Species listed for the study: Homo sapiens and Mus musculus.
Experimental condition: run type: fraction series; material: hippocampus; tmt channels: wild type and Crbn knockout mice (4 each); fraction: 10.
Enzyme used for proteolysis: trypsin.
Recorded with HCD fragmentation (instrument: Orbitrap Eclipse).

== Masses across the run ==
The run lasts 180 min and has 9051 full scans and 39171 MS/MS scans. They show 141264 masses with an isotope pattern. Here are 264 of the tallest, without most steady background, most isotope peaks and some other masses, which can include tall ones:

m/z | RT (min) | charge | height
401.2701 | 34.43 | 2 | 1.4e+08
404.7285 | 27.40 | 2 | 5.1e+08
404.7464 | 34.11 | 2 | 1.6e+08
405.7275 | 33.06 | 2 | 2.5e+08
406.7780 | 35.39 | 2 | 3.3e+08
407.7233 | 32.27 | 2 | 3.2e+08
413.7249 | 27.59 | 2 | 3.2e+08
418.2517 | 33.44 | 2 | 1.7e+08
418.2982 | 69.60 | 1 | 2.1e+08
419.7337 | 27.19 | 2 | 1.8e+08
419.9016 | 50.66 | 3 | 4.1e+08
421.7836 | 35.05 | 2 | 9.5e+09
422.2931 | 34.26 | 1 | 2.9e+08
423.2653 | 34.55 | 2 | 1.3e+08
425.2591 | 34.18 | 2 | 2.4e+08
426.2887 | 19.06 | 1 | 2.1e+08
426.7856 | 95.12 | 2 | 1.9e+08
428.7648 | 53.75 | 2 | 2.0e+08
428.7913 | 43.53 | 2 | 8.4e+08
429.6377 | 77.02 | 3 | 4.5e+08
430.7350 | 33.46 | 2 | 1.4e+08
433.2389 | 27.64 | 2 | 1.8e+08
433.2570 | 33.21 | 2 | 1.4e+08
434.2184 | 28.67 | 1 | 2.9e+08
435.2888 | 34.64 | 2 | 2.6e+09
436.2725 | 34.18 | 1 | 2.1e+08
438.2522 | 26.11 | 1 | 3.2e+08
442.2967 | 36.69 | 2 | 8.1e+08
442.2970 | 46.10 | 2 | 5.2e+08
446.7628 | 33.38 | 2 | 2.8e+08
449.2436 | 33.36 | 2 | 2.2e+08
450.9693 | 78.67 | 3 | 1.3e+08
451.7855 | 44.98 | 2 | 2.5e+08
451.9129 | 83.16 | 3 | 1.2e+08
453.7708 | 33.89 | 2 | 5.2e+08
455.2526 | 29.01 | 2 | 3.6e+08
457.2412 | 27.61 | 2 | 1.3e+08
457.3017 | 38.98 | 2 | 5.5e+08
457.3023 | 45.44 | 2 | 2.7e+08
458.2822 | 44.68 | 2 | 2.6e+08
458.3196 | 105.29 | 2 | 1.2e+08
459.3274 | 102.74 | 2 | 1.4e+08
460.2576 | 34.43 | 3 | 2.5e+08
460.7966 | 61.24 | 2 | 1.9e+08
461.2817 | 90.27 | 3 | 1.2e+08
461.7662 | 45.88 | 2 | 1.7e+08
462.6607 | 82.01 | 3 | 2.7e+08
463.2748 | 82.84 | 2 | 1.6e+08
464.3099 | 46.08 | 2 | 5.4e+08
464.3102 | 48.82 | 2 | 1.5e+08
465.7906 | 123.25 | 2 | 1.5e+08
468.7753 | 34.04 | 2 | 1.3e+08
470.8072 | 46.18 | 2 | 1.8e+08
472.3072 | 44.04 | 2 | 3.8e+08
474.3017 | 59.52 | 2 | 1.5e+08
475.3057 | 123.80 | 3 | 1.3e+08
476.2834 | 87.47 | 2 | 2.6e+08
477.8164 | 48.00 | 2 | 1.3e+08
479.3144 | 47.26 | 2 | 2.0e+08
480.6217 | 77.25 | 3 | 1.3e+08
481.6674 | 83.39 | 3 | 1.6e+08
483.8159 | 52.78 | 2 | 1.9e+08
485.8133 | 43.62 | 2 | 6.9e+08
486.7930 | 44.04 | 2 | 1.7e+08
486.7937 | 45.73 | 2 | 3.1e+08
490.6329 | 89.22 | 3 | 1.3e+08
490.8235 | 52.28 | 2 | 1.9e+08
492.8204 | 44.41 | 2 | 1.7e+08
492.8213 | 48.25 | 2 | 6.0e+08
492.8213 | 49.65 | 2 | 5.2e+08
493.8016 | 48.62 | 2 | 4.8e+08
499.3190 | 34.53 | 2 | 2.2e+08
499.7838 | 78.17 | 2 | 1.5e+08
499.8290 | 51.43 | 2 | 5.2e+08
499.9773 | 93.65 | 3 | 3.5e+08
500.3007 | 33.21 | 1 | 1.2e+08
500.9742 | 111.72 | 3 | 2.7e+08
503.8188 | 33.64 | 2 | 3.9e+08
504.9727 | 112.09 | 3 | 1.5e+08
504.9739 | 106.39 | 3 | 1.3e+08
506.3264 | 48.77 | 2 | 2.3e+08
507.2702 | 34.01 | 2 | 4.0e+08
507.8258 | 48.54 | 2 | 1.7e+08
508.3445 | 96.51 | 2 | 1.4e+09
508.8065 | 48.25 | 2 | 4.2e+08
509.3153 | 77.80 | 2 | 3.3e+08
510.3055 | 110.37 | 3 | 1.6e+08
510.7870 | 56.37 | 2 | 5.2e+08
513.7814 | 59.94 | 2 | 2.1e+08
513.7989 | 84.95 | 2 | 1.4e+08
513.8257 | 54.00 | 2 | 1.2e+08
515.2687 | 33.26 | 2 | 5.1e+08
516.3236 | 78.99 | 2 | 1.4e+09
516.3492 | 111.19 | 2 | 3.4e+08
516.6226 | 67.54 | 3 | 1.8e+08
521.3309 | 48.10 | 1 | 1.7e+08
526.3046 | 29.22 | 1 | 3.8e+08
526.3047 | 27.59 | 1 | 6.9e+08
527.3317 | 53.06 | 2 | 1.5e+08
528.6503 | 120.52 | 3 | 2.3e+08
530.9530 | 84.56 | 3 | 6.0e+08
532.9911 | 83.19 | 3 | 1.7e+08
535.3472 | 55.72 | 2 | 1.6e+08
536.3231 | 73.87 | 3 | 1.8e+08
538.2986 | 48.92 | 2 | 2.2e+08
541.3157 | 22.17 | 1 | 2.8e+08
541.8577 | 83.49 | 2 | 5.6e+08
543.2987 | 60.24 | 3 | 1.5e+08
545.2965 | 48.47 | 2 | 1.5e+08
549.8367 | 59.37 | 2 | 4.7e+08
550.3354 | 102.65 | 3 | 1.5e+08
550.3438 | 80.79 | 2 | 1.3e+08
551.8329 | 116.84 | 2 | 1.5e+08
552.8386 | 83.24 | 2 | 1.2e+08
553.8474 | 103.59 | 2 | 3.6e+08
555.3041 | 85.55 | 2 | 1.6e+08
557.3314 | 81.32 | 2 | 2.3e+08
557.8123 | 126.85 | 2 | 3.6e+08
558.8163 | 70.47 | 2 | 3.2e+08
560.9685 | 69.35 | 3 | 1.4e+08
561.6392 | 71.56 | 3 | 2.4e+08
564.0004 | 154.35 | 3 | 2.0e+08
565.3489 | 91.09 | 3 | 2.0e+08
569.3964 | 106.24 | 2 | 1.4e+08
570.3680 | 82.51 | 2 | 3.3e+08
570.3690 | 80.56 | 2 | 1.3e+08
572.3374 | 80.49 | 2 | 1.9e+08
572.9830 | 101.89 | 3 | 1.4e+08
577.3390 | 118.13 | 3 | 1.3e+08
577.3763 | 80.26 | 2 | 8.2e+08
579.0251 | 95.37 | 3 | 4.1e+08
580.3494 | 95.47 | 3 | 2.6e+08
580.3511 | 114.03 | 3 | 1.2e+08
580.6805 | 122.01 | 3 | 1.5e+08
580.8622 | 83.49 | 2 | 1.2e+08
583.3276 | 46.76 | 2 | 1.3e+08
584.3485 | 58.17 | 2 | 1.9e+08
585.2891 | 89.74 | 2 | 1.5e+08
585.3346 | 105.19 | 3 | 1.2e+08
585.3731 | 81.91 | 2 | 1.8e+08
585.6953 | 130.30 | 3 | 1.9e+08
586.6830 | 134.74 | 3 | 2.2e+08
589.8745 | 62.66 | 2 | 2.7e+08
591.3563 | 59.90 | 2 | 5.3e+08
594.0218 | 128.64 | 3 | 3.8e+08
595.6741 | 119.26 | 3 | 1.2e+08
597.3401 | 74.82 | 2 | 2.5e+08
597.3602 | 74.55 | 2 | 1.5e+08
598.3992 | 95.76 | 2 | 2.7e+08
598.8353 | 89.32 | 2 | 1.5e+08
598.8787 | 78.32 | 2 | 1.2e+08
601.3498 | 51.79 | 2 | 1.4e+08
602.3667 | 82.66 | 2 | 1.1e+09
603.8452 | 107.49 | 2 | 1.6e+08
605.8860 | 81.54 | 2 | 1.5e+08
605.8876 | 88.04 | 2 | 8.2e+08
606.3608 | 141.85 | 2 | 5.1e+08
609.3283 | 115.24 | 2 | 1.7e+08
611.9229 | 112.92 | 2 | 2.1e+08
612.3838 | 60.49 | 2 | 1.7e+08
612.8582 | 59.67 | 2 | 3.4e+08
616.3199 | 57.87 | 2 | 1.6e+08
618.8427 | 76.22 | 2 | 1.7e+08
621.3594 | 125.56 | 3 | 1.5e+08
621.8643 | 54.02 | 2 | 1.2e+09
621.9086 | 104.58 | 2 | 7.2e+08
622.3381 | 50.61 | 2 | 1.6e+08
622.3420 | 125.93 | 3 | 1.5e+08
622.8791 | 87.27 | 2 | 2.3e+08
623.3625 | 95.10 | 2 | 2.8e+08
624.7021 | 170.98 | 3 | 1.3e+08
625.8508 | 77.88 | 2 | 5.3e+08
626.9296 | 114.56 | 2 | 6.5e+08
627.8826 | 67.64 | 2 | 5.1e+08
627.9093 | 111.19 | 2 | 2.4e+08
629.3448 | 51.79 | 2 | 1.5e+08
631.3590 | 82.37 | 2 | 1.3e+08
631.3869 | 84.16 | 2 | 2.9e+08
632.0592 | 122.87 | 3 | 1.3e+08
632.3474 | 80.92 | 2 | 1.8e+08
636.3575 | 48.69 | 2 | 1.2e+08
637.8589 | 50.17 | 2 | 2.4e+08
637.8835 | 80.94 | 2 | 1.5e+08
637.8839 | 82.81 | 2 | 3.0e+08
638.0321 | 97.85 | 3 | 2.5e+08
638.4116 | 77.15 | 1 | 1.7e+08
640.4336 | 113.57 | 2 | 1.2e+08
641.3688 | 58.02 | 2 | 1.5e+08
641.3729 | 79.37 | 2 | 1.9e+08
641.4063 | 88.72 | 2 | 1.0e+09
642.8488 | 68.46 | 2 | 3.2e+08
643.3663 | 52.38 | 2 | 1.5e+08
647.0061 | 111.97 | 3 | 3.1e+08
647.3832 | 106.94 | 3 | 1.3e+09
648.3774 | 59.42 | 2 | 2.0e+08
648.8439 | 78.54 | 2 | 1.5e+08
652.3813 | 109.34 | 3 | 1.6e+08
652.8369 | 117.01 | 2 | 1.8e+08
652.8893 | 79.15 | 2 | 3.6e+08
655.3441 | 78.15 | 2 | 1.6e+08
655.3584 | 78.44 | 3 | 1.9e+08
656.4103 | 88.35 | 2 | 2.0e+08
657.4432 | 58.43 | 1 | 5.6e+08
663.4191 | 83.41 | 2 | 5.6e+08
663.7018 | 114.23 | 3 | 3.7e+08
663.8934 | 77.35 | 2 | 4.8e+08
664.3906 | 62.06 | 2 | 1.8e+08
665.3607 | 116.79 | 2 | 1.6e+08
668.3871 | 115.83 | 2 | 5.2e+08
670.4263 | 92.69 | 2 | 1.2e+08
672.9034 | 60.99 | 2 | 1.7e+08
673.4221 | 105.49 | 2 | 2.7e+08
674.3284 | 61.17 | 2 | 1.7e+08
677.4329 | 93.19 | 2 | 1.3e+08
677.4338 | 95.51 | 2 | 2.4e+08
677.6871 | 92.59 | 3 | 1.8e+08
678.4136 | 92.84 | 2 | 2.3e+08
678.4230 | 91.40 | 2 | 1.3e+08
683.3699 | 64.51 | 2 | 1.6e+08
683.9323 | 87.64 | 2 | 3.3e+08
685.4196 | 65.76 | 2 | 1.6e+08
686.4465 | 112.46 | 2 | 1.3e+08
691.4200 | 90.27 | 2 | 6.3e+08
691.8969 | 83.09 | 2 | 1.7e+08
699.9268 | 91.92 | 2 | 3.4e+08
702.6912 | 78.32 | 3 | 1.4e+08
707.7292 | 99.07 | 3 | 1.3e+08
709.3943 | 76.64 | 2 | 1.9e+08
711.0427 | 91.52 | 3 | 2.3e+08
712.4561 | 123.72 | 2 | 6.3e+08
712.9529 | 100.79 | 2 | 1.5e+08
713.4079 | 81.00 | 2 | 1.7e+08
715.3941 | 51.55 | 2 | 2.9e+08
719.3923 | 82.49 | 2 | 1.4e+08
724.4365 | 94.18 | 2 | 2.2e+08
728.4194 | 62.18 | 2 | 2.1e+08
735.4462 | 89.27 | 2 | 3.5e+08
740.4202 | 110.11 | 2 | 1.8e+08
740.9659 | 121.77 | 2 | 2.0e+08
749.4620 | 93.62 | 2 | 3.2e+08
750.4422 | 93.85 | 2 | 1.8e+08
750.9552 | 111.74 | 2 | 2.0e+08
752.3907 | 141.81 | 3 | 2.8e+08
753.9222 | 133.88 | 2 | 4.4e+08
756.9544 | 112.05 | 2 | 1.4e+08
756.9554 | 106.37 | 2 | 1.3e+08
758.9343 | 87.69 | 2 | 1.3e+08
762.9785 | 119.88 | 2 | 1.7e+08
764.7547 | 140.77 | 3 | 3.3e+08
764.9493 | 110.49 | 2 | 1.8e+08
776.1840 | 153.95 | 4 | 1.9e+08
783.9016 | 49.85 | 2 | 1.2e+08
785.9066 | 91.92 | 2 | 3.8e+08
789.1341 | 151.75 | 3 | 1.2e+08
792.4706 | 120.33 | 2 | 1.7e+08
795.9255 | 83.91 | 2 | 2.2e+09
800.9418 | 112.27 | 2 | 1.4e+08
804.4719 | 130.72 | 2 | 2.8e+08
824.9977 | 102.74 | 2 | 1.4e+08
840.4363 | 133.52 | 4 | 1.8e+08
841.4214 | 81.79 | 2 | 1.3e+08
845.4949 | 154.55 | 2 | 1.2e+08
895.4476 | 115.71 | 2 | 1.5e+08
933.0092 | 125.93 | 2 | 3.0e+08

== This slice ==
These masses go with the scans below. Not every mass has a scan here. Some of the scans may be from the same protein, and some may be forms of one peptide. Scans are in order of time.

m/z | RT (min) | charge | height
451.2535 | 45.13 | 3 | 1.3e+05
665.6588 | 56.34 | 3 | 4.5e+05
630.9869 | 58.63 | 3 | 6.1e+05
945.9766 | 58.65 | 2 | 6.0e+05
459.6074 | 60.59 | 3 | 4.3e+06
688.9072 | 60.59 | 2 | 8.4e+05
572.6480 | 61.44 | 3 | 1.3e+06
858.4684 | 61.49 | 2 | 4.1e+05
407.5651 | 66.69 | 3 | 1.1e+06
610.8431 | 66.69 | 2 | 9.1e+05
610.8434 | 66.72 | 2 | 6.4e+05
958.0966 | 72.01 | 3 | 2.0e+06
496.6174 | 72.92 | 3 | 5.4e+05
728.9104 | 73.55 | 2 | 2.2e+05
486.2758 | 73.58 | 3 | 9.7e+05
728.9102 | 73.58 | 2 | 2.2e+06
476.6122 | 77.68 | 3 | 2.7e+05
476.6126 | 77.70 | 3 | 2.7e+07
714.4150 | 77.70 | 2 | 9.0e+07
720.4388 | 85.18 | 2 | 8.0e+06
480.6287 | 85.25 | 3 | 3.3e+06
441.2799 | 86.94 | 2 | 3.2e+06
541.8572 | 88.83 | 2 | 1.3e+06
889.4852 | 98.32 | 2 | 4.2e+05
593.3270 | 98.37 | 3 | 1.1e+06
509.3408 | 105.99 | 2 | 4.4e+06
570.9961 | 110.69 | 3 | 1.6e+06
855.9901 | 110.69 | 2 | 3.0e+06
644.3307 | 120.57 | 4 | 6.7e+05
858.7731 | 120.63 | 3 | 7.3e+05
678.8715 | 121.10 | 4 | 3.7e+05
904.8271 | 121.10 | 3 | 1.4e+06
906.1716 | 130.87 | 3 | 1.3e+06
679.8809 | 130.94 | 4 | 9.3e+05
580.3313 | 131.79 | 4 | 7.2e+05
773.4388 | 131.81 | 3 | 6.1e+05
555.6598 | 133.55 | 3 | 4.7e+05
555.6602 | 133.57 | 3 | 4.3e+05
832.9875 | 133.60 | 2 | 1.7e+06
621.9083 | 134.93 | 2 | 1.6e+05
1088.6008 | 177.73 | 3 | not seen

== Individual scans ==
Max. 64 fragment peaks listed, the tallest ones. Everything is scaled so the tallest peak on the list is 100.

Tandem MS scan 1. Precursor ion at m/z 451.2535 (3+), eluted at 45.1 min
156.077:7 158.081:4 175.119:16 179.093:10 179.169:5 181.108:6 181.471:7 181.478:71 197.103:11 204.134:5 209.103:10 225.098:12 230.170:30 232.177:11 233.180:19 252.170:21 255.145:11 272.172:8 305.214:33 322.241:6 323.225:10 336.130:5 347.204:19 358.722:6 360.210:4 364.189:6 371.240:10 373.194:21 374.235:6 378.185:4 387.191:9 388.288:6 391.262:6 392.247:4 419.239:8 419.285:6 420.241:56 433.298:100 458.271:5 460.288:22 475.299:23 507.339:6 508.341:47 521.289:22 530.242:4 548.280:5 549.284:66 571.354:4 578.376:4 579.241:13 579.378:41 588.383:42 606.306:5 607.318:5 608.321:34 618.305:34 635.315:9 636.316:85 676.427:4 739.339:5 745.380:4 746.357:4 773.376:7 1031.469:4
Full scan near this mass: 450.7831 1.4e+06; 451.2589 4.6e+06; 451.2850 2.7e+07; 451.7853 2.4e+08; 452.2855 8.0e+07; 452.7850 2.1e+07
Best hit: (tmtpro)-DESHAGK(tmtpro)
ID confidence: highly likely
Protein: Protein FAM50A (Fam50a, Q9WV03) (or a close relative)
Marked peaks:
636.316,b3
549.284,b2
420.241,b1
508.341,y2
579.378,y3
618.305,b3-H2O
608.321,a3
305.214,intact tag
521.289,a2
387.191,b4 2+
773.376,b4
358.722,y4 2+
378.185,b4-H2O 2+
745.380,a4
392.247,a1

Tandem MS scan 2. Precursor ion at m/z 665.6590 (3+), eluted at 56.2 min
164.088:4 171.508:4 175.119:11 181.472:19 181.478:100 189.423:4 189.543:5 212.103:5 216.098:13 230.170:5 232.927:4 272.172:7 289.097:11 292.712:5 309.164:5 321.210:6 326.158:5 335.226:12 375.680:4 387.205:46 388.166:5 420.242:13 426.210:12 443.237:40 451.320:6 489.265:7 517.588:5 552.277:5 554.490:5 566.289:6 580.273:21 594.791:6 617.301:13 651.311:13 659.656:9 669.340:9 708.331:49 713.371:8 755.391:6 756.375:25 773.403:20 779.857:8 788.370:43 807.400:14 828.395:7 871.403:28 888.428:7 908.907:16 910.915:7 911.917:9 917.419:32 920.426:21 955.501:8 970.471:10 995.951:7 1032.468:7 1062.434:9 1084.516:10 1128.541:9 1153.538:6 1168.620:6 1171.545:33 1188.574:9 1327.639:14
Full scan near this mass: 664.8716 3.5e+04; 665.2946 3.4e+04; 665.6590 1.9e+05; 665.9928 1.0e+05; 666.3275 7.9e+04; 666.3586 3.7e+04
Best hit: (tmtpro)-DC(cam)AGVSNVDSSRPNGR
ID confidence: almost certain
Protein: Type II inositol 1,4,5-trisphosphate 5-phosphatase (Inpp5b, Q8K337)
Marked peaks:
708.331,b4
387.205,y7 2+
788.370,y15 2+
443.237,y4
1171.545,y11-NH3
871.403,y8-NH3
756.375,y7-NH3
580.273,b2
773.403,y7
807.400,b5
1327.639,y13-NH3
651.311,b3
420.242,b1
426.210,y4-NH3
289.097,int(C(cam)AG)
175.119,y1
970.471,y9-NH3
1084.516,y10-NH3
1188.574,y11
659.656,precursor-H2O 3+
669.340,y6-NH3
779.857,y15-NH3 2+
888.428,y8
594.791,y11 2+
755.391,y7-H2O
552.277,a2
212.103,int(PN)
388.166,int(C(cam)AGV)

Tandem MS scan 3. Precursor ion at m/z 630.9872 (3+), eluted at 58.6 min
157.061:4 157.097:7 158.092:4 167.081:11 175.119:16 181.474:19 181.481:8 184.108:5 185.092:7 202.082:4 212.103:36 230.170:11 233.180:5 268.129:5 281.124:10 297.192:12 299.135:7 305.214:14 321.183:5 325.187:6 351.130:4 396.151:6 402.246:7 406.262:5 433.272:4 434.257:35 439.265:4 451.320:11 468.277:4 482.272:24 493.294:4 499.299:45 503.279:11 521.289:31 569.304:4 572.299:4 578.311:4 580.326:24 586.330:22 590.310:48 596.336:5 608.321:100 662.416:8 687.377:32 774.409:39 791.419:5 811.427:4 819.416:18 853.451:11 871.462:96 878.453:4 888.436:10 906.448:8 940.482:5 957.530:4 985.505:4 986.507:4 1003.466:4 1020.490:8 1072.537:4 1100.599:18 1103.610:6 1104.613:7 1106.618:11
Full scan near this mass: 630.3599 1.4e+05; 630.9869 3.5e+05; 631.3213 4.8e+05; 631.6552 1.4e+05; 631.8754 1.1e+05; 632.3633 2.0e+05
Best hit: (tmtpro)-ESSPNSNPSTSPGGIR
ID confidence: almost certain
Protein: 5'-AMP-activated protein kinase subunit gamma-2 (Prkag2, Q91WG5)
Marked peaks:
608.321,b3
871.462,y9
590.310,b3-H2O
499.299,y5
774.409,y8
212.103,int(PN)
434.257,b1
687.377,y7
521.289,b2
580.326,a3
482.272,y5-NH3
586.330,y6
819.416,b5
175.119,y1
305.214,intact tag
503.279,b2-H2O
853.451,y9-H2O
167.081,int(SP-H2O)
281.124,int(SPN-H2O)
888.436,b6-H2O
906.448,b6
1020.490,b7
402.246,y4
157.097,int(SP-CO)
185.092,int(SP)
299.135,int(SPN)
325.187,int(PGGI)
791.419,a5
406.262,a1
184.108,int(PN-CO)
986.507,y10 isotope
569.304,y6-NH3
158.092,y1-NH3
878.453,a6
202.082,int(NS)
985.505,y10
493.294,a2
1003.466,b7-NH3
1072.537,y11

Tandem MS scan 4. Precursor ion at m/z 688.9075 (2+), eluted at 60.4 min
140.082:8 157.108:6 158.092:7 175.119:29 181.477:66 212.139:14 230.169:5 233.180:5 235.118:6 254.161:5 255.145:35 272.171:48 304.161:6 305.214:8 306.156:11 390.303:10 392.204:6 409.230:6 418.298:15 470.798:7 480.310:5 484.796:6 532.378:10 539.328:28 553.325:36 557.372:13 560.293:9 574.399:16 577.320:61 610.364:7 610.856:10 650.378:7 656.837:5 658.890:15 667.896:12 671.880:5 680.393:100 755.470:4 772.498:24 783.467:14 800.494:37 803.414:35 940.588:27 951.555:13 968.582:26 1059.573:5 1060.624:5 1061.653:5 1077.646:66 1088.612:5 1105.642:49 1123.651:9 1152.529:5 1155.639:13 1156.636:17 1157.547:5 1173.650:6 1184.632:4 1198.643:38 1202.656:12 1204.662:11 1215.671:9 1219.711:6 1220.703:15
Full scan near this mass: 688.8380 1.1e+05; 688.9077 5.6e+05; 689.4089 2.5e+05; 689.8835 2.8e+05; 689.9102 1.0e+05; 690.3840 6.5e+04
Best hit: (tmtpro)-IRPEPAHPR
ID confidence: almost certain
Protein: Cell adhesion molecule 3 (Cadm3, Q99N28)
Marked peaks:
680.393,precursor-NH3 2+
1077.646,a7
577.320,y5
1105.642,b7
272.171,y2
800.494,b4
553.325,b7 2+
255.145,y2-NH3
803.414,y7
175.119,y1
940.588,a6
968.582,b6
772.498,a4
574.399,b2
418.298,b1
783.467,b4-NH3
557.372,b2-NH3
951.555,b6-NH3
306.156,int(PAH)
390.303,a1
560.293,y5-NH3
305.214,intact tag
158.092,y1-NH3
409.230,y3
235.118,int(HP)
157.108,y1-H2O
392.204,y3-NH3
484.796,b6 2+
1088.612,b7-NH3
254.161,y2-H2O

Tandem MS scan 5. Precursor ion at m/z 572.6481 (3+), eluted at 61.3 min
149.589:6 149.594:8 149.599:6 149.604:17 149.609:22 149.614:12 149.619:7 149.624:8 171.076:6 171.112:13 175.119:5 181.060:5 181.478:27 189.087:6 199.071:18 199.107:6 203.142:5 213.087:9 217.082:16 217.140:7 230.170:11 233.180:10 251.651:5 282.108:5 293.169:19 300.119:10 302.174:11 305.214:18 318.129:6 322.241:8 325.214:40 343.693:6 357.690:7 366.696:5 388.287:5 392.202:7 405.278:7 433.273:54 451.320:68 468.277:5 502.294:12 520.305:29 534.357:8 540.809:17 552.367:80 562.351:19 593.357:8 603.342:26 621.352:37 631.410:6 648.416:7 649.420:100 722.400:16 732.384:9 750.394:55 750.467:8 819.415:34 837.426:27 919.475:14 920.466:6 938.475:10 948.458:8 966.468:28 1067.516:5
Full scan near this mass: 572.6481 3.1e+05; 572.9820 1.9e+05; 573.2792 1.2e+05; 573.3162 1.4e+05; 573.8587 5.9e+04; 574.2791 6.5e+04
Best hit: (tmtpro)-QSTESETPTK(tmtpro)
ID confidence: almost certain
Protein: GRB2-associated-binding protein 1 (Gab1, Q9QYY0)
Marked peaks:
649.420,y3
552.367,y2
451.320,y1
750.394,b4
433.273,b1
325.214,y3 2+
621.352,b3
819.415,b5-H2O
520.305,b2
966.468,b6
837.426,b5
603.342,b3-H2O
305.214,intact tag
199.071,int(ES-H2O)
722.400,a4
217.082,int(ES)
171.112,int(TP-CO)
502.294,b2-H2O
938.475,a6
300.119,int(STE-H2O)
732.384,b4-H2O
534.357,y2-H2O
948.458,b6-H2O
593.357,a3
750.467,y4
405.278,a1
189.087,int(ST)
199.107,int(TP)
318.129,int(STE)
171.076,int(ST-H2O)
631.410,y3-H2O
1067.516,b7

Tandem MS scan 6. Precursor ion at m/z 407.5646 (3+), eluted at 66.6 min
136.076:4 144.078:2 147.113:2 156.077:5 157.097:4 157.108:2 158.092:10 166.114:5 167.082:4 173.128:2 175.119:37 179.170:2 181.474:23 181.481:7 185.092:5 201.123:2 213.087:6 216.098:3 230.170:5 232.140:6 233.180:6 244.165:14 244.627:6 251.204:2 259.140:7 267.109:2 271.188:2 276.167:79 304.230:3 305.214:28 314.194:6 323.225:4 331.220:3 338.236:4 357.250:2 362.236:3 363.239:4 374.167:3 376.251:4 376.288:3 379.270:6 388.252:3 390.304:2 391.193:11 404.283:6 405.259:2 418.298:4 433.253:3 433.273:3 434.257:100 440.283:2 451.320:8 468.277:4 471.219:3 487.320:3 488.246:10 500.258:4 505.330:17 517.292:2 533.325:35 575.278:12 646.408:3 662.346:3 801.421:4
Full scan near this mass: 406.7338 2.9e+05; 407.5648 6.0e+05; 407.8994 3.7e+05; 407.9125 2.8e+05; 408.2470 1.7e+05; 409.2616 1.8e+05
Best hit: (tmtpro)-EVISPDTR
ID confidence: almost certain
Protein: NADH-cytochrome b5 reductase 3 (Cyb5r3, Q9DCN2)
Marked peaks:
434.257,b1
276.167,y2
175.119,y1
533.325,b2
305.214,intact tag
505.330,a2
575.278,y5
391.193,y3
158.092,y1-NH3
488.246,y4
259.140,y2-NH3
244.627,y4 2+
213.087,int(PD)
185.092,int(SP)
167.082,int(SP-H2O)
157.097,int(SP-CO)
646.408,b3
374.167,y3-NH3
471.219,y4-NH3
173.128,int(IS-CO)
201.123,int(IS)
157.108,y1-H2O

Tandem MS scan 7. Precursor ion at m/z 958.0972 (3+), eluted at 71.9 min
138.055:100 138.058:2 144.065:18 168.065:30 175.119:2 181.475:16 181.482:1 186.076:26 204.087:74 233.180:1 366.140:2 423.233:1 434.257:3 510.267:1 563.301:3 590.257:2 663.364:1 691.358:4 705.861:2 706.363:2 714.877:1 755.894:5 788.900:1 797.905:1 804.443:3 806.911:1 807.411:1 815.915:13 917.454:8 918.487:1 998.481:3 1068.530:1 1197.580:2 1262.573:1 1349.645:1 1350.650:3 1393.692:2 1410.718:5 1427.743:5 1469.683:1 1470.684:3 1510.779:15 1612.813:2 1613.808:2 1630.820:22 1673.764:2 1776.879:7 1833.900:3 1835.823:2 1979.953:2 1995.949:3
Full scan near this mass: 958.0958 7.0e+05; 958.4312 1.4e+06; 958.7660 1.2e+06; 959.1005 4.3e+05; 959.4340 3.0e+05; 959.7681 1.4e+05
Best hit: (tmtpro)-EEQIN(HexNAc4Hex3Fuc1)STFR
ID confidence: highly likely
Protein: HC protein (HC, A0A0C6E3V3)
Marked peaks:
138.055,HexNAc fragment
204.087,HexNAc
168.065,HexNAc-2H2O
186.076,HexNAc-H2O
1630.820,Y1
144.065,HexNAc fragment
815.915,Y1 2+
917.454,Y2 2+
1776.879,Y1+Fuc
1427.743,Y0
691.358,b3
998.481,Y3 2+
1833.900,Y2
434.257,b1
1995.949,Y3
804.443,b4
563.301,b2
366.140,HexHexNAc
1979.953,Y2+Fuc
175.119,y1
510.267,y4
423.233,y3
918.487,b5
663.364,a3

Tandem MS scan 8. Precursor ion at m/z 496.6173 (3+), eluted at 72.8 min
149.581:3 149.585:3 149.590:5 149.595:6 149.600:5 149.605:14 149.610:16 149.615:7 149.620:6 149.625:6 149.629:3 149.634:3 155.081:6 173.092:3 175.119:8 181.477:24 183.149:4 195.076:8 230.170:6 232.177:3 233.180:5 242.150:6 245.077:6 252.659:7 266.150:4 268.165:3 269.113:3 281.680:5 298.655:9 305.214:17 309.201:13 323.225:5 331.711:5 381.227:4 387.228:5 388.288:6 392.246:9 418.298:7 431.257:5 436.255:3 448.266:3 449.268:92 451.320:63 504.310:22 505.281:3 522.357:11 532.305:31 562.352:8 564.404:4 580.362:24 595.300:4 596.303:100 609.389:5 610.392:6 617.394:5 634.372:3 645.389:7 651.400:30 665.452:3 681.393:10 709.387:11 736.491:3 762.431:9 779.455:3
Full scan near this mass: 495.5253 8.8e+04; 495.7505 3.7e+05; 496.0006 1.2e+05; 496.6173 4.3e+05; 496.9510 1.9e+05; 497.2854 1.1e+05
Best hit: (tmtpro)-SGM(ox)LQAEK(tmtpro)
ID confidence: almost certain
Protein: Nucleoprotein TPR (Tpr, F6ZDS4)
Marked peaks:
596.303,b3
449.268,b2
451.320,y1
532.305,b3-CH4SO
651.400,y3
580.362,y2
305.214,intact tag
709.387,b4
681.393,a4
392.246,b1
762.431,y4-NH3
562.352,y2-H2O
645.389,b4-CH4SO
242.150,int(LQ)
431.257,b2-H2O
281.680,y2-H2O 2+
381.227,y4-H2O 2+
634.372,y3-NH3
779.455,y4

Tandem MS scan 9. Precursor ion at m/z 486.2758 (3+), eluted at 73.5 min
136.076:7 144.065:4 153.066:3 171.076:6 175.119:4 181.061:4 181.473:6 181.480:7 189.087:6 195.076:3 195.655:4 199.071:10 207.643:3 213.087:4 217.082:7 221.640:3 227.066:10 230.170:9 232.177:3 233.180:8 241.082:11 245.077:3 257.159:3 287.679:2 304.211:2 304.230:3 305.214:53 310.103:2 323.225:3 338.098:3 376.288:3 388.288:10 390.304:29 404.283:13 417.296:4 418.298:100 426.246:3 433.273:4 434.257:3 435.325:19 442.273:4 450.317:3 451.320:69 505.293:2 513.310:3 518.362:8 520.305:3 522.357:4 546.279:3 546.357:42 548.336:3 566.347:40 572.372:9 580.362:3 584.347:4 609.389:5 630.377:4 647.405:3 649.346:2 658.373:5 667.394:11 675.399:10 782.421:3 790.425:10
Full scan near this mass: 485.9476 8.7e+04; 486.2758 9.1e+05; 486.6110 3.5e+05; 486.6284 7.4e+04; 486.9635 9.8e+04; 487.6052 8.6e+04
Best hit: (tmtpro)-LQEDTDK(tmtpro)
ID confidence: almost certain
Protein: Nucleoprotein TPR (Tpr, F6ZDS4)
Marked peaks:
418.298,b1
451.320,y1
305.214,intact tag
546.357,b2
566.347,y2
390.304,a1
667.394,y3
675.399,b3
199.071,int(DT-H2O)
790.425,b4
227.066,int(ED-H2O)
518.362,a2
217.082,int(DT)
189.087,int(DT-CO)
658.373,b3-NH3
647.405,a3
245.077,int(ED)
782.421,y4
548.336,y2-H2O

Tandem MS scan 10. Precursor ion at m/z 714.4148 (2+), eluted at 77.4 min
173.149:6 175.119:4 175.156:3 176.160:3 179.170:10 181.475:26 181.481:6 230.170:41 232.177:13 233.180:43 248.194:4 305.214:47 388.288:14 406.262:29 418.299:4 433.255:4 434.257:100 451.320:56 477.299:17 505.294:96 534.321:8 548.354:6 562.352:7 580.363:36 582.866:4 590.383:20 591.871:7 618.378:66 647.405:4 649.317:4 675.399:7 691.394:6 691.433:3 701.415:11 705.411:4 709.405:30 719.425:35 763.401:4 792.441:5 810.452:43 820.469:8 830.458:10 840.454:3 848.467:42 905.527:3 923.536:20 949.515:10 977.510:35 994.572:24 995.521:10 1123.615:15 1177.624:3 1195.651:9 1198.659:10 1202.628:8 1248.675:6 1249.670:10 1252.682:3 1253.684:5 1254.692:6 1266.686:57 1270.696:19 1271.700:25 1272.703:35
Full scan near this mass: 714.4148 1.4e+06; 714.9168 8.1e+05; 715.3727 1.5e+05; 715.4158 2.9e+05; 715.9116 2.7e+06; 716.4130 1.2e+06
Best hit: (tmtpro)-EALTEEK(tmtpro)
ID confidence: highly likely
Protein: Ubiquitin-like modifier-activating enzyme 1 (Uba1, Q02053) (or a close relative)
Marked peaks:
434.257,b1
505.294,b2
618.378,b3
451.320,y1
305.214,intact tag
810.452,y4
848.467,b5
580.363,y2
977.510,b6
719.425,b4
709.405,y3
406.262,a1
994.572,y6
923.536,y5
590.383,a3
477.299,a2
701.415,b4-H2O
830.458,b5-H2O
949.515,a6
820.469,a5
562.352,y2-H2O
691.394,y3-H2O
792.441,y4-H2O
705.411,precursor-H2O 2+
691.433,a4
905.527,y5-H2O

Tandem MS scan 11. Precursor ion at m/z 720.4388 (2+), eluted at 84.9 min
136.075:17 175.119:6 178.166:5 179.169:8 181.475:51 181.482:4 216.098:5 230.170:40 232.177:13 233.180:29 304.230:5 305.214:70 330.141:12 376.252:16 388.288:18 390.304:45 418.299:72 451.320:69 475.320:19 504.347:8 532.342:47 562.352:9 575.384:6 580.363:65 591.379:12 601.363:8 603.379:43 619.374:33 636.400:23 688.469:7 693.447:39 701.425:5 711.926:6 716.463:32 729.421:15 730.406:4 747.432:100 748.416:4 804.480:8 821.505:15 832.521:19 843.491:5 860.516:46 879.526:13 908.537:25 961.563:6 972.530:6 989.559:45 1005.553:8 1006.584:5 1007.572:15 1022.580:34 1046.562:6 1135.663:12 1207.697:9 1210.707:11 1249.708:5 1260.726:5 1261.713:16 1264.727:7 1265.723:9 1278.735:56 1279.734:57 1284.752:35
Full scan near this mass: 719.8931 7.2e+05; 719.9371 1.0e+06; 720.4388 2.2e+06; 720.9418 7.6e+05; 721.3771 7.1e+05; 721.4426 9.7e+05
Best hit: (tmtpro)-LNSQIEK(tmtpro)
ID confidence: almost certain
Protein: Nucleoprotein TPR (Tpr, F6ZDS4)
Marked peaks:
747.432,b4
418.299,b1
305.214,intact tag
451.320,y1
580.363,y2
532.342,b2
860.516,b5
989.559,b6
390.304,a1
693.447,y3
1022.580,y6
619.374,b3
908.537,y5
832.521,a5
821.505,y4
729.421,b4-H2O
591.379,a3
330.141,int(NSQ)
562.352,y2-H2O
504.347,a2
1005.553,y6-NH3
601.363,b3-H2O
804.480,y4-NH3
961.563,a6
711.926,precursor-NH3 2+
972.530,b6-NH3
216.098,int(SQ)
843.491,b5-NH3
730.406,b4-NH3

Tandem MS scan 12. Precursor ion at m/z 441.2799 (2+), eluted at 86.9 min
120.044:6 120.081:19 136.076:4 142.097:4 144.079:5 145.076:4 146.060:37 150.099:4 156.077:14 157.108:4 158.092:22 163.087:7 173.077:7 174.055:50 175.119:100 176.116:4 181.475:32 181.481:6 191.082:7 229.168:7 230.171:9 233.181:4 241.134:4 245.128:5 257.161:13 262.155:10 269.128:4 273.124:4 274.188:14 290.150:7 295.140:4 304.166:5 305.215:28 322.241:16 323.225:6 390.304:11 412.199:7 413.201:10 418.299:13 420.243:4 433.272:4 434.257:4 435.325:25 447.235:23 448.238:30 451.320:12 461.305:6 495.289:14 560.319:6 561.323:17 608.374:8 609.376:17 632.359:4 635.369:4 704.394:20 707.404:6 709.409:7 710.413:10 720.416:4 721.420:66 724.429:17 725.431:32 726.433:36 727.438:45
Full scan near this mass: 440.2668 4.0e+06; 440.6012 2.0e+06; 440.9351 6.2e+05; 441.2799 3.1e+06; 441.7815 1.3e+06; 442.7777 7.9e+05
Best hit: no peptide assigned

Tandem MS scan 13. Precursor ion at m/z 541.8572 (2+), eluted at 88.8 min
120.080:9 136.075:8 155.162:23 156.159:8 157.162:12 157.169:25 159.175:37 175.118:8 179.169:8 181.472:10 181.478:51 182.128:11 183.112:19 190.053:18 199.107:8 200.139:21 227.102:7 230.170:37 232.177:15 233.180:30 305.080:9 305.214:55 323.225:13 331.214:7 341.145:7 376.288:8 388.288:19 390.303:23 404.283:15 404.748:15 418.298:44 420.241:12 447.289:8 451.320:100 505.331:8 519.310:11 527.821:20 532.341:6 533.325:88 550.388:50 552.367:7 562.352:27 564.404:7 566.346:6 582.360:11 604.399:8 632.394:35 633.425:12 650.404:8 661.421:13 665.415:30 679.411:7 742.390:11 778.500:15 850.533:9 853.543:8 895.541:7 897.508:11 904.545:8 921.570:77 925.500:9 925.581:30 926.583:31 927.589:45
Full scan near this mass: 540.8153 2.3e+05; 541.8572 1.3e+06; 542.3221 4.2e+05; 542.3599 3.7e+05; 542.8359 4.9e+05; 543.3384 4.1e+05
Best hit: no peptide assigned

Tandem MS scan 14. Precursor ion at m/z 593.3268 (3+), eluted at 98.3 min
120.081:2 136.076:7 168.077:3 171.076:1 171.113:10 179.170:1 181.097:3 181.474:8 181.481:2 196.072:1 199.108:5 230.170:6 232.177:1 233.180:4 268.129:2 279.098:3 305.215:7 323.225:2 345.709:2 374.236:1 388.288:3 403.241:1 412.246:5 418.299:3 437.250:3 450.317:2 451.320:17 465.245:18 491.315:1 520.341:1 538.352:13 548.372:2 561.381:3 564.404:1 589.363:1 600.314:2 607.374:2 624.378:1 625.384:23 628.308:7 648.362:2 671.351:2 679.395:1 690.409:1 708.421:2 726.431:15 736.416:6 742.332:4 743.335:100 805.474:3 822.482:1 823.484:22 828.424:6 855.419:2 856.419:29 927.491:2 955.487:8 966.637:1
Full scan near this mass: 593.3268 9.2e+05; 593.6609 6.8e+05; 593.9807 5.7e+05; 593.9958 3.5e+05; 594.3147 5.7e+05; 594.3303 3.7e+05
Best hit: (tmtpro)-C(cam)YDIVPTSSK(tmtpro)
ID confidence: almost certain
Protein: 5'-AMP-activated protein kinase subunit gamma-2 (Prkag2, Q91WG5)
Marked peaks:
743.335,b3
856.419,b4
625.384,y3
823.484,y5
465.245,b1
451.320,y1
726.431,y4
538.352,y2
171.113,int(PT-CO)
955.487,b5
136.076,Imm-Y
628.308,b2
305.215,intact tag
828.424,a4
412.246,y5 2+
199.108,int(PT)
279.098,int(YD)
181.097,int(PT-H2O)
437.250,a1
805.474,y5-H2O
600.314,a2
607.374,y3-H2O
708.421,y4-H2O
927.491,a5
648.362,y9-H2O 2+
403.241,y5-H2O 2+
520.341,y2-H2O

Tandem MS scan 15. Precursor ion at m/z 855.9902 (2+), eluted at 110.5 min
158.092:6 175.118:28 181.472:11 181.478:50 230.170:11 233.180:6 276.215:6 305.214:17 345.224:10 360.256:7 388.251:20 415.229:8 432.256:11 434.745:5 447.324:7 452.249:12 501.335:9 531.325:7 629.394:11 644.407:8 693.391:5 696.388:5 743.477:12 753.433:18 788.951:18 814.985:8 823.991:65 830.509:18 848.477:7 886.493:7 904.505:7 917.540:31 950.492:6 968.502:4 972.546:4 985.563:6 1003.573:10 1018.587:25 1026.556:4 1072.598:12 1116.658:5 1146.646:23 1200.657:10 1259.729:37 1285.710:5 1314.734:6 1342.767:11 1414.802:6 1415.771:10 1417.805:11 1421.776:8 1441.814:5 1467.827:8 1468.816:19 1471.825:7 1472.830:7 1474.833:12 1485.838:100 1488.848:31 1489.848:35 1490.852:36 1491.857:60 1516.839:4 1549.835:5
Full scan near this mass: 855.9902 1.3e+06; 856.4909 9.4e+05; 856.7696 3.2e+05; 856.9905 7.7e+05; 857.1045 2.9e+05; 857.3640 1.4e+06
Best hit: (tmtpro)-M(ox)LQTSSVLVSGLR
ID confidence: almost certain
Protein: Ubiquitin-like modifier-activating enzyme 1 (Uba1, Q02053)
Marked peaks:
823.991,precursor-CH4SO 2+
1259.729,y12
917.540,y9
175.118,y1
1018.587,y10
1146.646,y11
830.509,y8
305.214,intact tag
452.249,b1
743.477,y7
432.256,y4
629.394,b3-CH4SO
345.224,y3
1003.573,b7-CH4SO
501.335,b2-CH4SO
644.407,y6
415.229,y4-NH3
904.505,b6-CH4SO
531.325,y5
158.092,y1-NH3
950.492,b6-H2O
1116.658,b8-CH4SO
693.391,b3
968.502,b6

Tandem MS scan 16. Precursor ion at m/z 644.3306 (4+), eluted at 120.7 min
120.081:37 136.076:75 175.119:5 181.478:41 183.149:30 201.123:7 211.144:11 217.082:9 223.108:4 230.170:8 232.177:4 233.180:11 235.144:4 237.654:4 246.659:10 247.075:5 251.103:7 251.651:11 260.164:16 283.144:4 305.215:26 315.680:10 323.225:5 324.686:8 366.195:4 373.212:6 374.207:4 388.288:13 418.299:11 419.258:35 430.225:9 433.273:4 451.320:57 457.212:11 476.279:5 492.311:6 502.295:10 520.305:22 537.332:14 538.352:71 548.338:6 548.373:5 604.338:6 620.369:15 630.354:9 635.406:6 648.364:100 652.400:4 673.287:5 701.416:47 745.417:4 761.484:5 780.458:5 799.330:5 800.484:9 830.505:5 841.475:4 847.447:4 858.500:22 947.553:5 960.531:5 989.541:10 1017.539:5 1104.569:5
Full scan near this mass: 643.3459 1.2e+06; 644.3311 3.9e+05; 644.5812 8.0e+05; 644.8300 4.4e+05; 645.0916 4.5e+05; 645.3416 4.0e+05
Best hit: (tmtpro)-NTQPIMDTDGSYFVYSK(tmtpro)
ID confidence: almost certain
Protein: HC protein (HC, A0A0C6E3V3)
Marked peaks:
648.364,b3
136.076,Imm-Y
538.352,y2
451.320,y1
701.416,y3
120.081,Imm-F
419.258,b1
183.149,int(PI-CO)
305.215,intact tag
520.305,b2
858.500,b5
620.369,a3
457.212,int(PIMD)
211.144,int(PI)
502.295,b2-H2O
989.541,b6
630.354,b3-H2O
217.082,int(DT)
800.484,y4
251.103,int(SY)
492.311,a2
947.553,y5
247.075,int(MD)
830.505,a5
1104.569,b7
673.287,int(PIMDTD)
223.108,int(SY-CO)
841.475,b5-NH3
745.417,b4

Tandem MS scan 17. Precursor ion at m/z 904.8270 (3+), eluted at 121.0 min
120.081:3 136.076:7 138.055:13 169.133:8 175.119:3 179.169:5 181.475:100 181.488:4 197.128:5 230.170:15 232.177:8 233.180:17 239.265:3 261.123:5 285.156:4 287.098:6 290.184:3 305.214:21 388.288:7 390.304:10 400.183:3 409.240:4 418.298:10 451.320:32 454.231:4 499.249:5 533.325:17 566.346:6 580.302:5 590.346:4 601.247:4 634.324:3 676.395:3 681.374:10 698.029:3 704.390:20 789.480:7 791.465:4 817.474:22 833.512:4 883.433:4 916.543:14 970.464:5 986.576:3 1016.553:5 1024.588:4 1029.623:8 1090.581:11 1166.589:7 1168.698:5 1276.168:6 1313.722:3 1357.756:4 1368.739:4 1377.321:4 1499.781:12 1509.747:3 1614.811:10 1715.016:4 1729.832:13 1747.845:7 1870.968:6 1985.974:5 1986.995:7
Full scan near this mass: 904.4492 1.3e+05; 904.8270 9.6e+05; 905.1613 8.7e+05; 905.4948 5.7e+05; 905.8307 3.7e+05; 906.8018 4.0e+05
Best hit: (tmtpro)-IDGNLVIRPYTPVSSDDDK(tmtpro)
ID confidence: almost certain
Protein: NADH-cytochrome b5 reductase 3 (Cyb5r3, Q9DCN2)
Marked peaks:
451.320,y1
817.474,b5
305.214,intact tag
704.390,b4
533.325,b2
916.543,b6
1090.581,y17 2+
418.298,b1
681.374,y3
390.304,a1
1029.623,b7
136.076,Imm-Y
1166.589,y8
789.480,a5
287.098,int(DGN)
566.346,y2
970.464,y6
1168.698,b8-NH3
1016.553,b16 2+
285.156,int(GNL)
590.346,b3
601.247,int(PVSSDD)
883.433,y5
634.324,y9 2+
676.395,a4
400.183,int(DGNL)
1509.747,y11-H2O

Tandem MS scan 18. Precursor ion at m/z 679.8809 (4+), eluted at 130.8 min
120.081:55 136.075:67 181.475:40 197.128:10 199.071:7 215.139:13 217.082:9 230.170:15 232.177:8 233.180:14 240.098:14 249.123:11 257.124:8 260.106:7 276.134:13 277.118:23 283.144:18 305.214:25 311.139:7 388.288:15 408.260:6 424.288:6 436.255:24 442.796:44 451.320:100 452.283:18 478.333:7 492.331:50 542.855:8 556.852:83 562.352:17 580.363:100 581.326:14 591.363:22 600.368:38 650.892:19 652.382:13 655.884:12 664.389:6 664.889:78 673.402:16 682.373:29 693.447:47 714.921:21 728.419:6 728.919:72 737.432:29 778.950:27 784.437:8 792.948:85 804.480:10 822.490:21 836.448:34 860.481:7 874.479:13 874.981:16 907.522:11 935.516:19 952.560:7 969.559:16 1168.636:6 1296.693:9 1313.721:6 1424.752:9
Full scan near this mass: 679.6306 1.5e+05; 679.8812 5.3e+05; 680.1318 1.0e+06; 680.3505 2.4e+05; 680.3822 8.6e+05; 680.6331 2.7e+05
Best hit: (tmtpro)-FK(tmtpro)VESEQQYFEIEK(tmtpro)
ID confidence: almost certain
Protein: Nucleoprotein TPR (Tpr, F6ZDS4)
Marked peaks:
580.363,y2
451.320,y1
792.948,b8 2+
556.852,b4 2+
664.889,b6 2+
728.919,b7 2+
136.075,Imm-Y
120.081,Imm-F
492.331,b3 2+
693.447,y3
442.796,b2 2+
600.368,b5 2+
305.214,intact tag
277.118,int(FE)
591.363,b5-H2O 2+
822.490,y4
452.283,b1
283.144,int(YF-CO)
562.352,y2-H2O
874.981,b9 2+ isotope
969.559,y5
874.479,b9 2+
655.884,b6-H2O 2+
249.123,int(FE-CO)
804.480,y4-H2O
217.082,int(ES)
784.437,b8-NH3 2+
257.124,int(QQ)
311.139,int(YF)
199.071,int(ES-H2O)
424.288,a1

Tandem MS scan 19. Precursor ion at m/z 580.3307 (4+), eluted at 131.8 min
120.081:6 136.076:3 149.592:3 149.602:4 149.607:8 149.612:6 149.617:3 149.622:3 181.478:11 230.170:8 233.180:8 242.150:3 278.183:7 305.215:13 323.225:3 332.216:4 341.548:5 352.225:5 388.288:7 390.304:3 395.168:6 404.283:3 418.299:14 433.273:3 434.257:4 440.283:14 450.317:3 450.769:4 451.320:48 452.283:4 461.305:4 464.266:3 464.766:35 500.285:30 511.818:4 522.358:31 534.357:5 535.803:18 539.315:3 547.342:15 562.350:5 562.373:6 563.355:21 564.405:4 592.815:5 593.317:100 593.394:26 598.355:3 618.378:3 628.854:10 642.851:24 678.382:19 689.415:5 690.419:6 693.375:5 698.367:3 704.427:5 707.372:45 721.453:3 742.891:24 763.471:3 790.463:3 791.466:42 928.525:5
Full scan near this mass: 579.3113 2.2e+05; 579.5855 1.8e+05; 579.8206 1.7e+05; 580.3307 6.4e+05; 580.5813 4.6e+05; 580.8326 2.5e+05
Best hit: (tmtpro)-ELMLHAADVEALQAAK(tmtpro)
ID confidence: almost certain
Protein: Nucleoprotein TPR (Tpr, F6ZDS4)
Marked peaks:
593.317,b8 2+
451.320,y1
707.372,b10 2+
791.466,b4
464.766,b5 2+
522.358,y2
500.285,b6 2+
593.394,y3
742.891,b11 2+
642.851,b9 2+
678.382,b3
535.803,b7 2+
547.342,b2
305.215,intact tag
395.168,int(HAAD)
704.427,y4-NH3
928.525,b5
434.257,b1
721.453,y4
698.367,b10-H2O 2+
242.150,int(LQ)
763.471,a4

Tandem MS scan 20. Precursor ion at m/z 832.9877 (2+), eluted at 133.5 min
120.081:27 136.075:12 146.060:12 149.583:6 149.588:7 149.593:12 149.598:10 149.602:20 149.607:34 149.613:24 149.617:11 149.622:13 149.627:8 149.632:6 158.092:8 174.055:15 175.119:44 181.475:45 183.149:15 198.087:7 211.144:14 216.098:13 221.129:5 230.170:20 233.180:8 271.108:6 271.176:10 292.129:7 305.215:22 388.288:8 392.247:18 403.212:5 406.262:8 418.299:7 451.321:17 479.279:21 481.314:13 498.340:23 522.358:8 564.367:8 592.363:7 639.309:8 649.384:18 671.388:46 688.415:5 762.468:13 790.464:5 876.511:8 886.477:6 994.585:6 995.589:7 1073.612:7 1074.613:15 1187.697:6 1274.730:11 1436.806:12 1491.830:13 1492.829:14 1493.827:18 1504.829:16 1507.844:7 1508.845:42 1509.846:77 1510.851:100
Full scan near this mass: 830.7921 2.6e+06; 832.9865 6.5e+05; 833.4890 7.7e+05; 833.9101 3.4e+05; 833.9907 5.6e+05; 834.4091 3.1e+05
Best hit: (tmtpro)-SSIGLNTW(kyn)PIIR
ID confidence: highly likely
Protein: Serine racemase (Srr, Q9QZX7)
Marked peaks:
671.388,y5-NH3
175.119,y1
498.340,y4
305.215,intact tag
479.279,b2
649.384,b4
392.247,b1
481.314,y4-NH3
762.468,b5
271.176,y2-NH3
876.511,b6
158.092,y1-NH3
564.367,a3
1073.612,y9
592.363,b3
886.477,y7-NH3
688.415,y5

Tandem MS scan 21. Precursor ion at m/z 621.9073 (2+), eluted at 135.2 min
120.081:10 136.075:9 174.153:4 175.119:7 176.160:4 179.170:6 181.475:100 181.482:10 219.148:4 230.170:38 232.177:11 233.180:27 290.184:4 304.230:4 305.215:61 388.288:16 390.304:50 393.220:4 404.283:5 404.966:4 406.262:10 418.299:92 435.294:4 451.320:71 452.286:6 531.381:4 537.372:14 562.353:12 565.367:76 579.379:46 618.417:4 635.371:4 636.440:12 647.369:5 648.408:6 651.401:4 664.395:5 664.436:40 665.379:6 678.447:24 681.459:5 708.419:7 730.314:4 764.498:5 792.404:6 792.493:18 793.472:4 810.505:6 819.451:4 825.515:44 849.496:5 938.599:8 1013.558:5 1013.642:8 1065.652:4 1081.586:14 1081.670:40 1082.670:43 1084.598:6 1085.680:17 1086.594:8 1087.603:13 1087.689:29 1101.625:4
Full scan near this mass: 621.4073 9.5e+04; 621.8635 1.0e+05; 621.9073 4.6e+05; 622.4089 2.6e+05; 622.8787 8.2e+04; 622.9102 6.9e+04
Best hit: not identified

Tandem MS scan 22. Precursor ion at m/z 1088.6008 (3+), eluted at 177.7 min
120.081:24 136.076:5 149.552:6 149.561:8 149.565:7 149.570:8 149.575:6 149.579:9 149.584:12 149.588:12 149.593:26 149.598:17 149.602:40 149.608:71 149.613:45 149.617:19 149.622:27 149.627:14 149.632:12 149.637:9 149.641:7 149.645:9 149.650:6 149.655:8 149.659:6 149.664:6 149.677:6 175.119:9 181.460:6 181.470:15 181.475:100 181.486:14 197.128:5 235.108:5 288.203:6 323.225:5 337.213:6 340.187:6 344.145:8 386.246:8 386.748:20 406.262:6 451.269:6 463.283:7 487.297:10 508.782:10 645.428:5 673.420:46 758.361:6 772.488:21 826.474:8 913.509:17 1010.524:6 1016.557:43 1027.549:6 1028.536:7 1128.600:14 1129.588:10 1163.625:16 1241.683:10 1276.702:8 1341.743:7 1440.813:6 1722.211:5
Best hit: (tmtpro)-TGPLVEDFLSSFQVVVLTNSPLEAQLR
ID confidence: almost certain
Protein: Ubiquitin-like modifier-activating enzyme 1 (Uba1, Q02053)
Marked peaks:
673.420,b4
1016.557,b7
120.081,Imm-F
772.488,b5
913.509,y8
1163.625,b8
1128.600,y10
1241.683,y11
487.297,y4
175.119,y1
344.145,int(VED)
1276.702,b9
826.474,y7
463.283,b2
288.203,y2
340.187,int(PLE)
1010.524,y9-NH3
1027.549,y9
406.262,b1
645.428,a4

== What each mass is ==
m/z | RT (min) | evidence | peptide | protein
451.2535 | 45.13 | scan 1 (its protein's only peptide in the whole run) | (tmtpro)-DESHAGK(tmtpro) | Fam50a (or a close relative) (rests on one peptide)
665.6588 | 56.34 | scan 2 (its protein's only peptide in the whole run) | (tmtpro)-DC(cam)AGVSNVDSSRPNGR | Inpp5b (rests on one peptide)
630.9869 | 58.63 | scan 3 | (tmtpro)-ESSPNSNPSTSPGGIR | Prkag2
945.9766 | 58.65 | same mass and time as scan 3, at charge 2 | (tmtpro)-ESSPNSNPSTSPGGIR | Prkag2
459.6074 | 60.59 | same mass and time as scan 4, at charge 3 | (tmtpro)-IRPEPAHPR | Cadm3
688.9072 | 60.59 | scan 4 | (tmtpro)-IRPEPAHPR | Cadm3
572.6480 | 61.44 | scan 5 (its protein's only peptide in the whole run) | (tmtpro)-QSTESETPTK(tmtpro) | Gab1 (rests on one peptide)
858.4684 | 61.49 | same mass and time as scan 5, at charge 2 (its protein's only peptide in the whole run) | (tmtpro)-QSTESETPTK(tmtpro) | Gab1 (rests on one peptide)
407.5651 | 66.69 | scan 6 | (tmtpro)-EVISPDTR | Cyb5r3
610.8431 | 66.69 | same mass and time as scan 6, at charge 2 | (tmtpro)-EVISPDTR | Cyb5r3
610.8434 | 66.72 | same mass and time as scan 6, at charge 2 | (tmtpro)-EVISPDTR | Cyb5r3
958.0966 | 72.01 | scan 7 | (tmtpro)-EEQIN(HexNAc4Hex3Fuc1)STFR | HC protein (A0A0C6E3V3)
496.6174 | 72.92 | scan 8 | (tmtpro)-SGM(ox)LQAEK(tmtpro) | Tpr
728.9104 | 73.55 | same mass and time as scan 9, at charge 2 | (tmtpro)-LQEDTDK(tmtpro) | Tpr
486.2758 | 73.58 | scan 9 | (tmtpro)-LQEDTDK(tmtpro) | Tpr
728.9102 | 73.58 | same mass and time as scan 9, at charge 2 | (tmtpro)-LQEDTDK(tmtpro) | Tpr
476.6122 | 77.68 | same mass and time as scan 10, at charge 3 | (tmtpro)-EALTEEK(tmtpro) | Uba1 (or a close relative)
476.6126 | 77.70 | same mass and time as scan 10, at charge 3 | (tmtpro)-EALTEEK(tmtpro) | Uba1 (or a close relative)
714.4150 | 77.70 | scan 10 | (tmtpro)-EALTEEK(tmtpro) | Uba1 (or a close relative)
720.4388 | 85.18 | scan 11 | (tmtpro)-LNSQIEK(tmtpro) | Tpr
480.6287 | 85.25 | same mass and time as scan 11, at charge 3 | (tmtpro)-LNSQIEK(tmtpro) | Tpr
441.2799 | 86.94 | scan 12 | not assigned | -
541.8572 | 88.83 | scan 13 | not assigned | -
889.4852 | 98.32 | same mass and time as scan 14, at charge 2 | (tmtpro)-C(cam)YDIVPTSSK(tmtpro) | Prkag2
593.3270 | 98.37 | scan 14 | (tmtpro)-C(cam)YDIVPTSSK(tmtpro) | Prkag2
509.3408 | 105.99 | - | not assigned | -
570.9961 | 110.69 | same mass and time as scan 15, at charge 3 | (tmtpro)-M(ox)LQTSSVLVSGLR | Uba1
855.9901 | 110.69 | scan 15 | (tmtpro)-M(ox)LQTSSVLVSGLR | Uba1
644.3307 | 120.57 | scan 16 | (tmtpro)-NTQPIMDTDGSYFVYSK(tmtpro) | HC protein (A0A0C6E3V3)
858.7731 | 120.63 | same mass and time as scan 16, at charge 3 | (tmtpro)-NTQPIMDTDGSYFVYSK(tmtpro) | HC protein (A0A0C6E3V3)
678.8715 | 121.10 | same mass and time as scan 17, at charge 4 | (tmtpro)-IDGNLVIRPYTPVSSDDDK(tmtpro) | Cyb5r3
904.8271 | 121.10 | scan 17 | (tmtpro)-IDGNLVIRPYTPVSSDDDK(tmtpro) | Cyb5r3
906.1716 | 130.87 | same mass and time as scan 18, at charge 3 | (tmtpro)-FK(tmtpro)VESEQQYFEIEK(tmtpro) | Tpr
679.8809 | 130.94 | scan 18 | (tmtpro)-FK(tmtpro)VESEQQYFEIEK(tmtpro) | Tpr
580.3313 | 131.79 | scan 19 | (tmtpro)-ELMLHAADVEALQAAK(tmtpro) | Tpr
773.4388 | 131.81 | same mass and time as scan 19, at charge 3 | (tmtpro)-ELMLHAADVEALQAAK(tmtpro) | Tpr
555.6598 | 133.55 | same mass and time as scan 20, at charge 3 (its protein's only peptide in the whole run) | (tmtpro)-SSIGLNTW(kyn)PIIR | Srr (rests on one peptide)
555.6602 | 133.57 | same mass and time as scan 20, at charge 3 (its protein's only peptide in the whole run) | (tmtpro)-SSIGLNTW(kyn)PIIR | Srr (rests on one peptide)
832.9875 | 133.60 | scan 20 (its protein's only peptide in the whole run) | (tmtpro)-SSIGLNTW(kyn)PIIR | Srr (rests on one peptide)
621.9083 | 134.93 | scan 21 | not assigned | -
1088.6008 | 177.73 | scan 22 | (tmtpro)-TGPLVEDFLSSFQVVVLTNSPLEAQLR | Uba1

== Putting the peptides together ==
- Scans 3 and 14: 2 peptides of 5'-AMP-activated protein kinase subunit gamma-2 (Prkag2, Q91WG5). These scans cover residues 133-148 and 267-276 of its 566 residues.
- Scans 6 and 17: 2 peptides of NADH-cytochrome b5 reductase 3 (Cyb5r3, Q9DCN2). These scans cover residues 51-58 and 85-103 of its 301 residues.
- Scans 7 and 16: 2 peptides of HC protein (HC, A0A0C6E3V3). These scans cover residues 309-317 and 409-425 of its 463 residues.
- Scans 8, 9, 11, 18 and 19: 5 peptides of Nucleoprotein TPR (Tpr, F6ZDS4). These scans cover residues 120-133, 542-548, 911-917, 1159-1174 and 1392-1399 of its 2431 residues.
- Scans 10, 15 and 22: 3 peptides of Ubiquitin-like modifier-activating enzyme 1 (Uba1, Q02053). These scans cover residues 69-81, 148-174 and 437-443 of its 1058 residues. 1 of the peptides could also come from a close relative.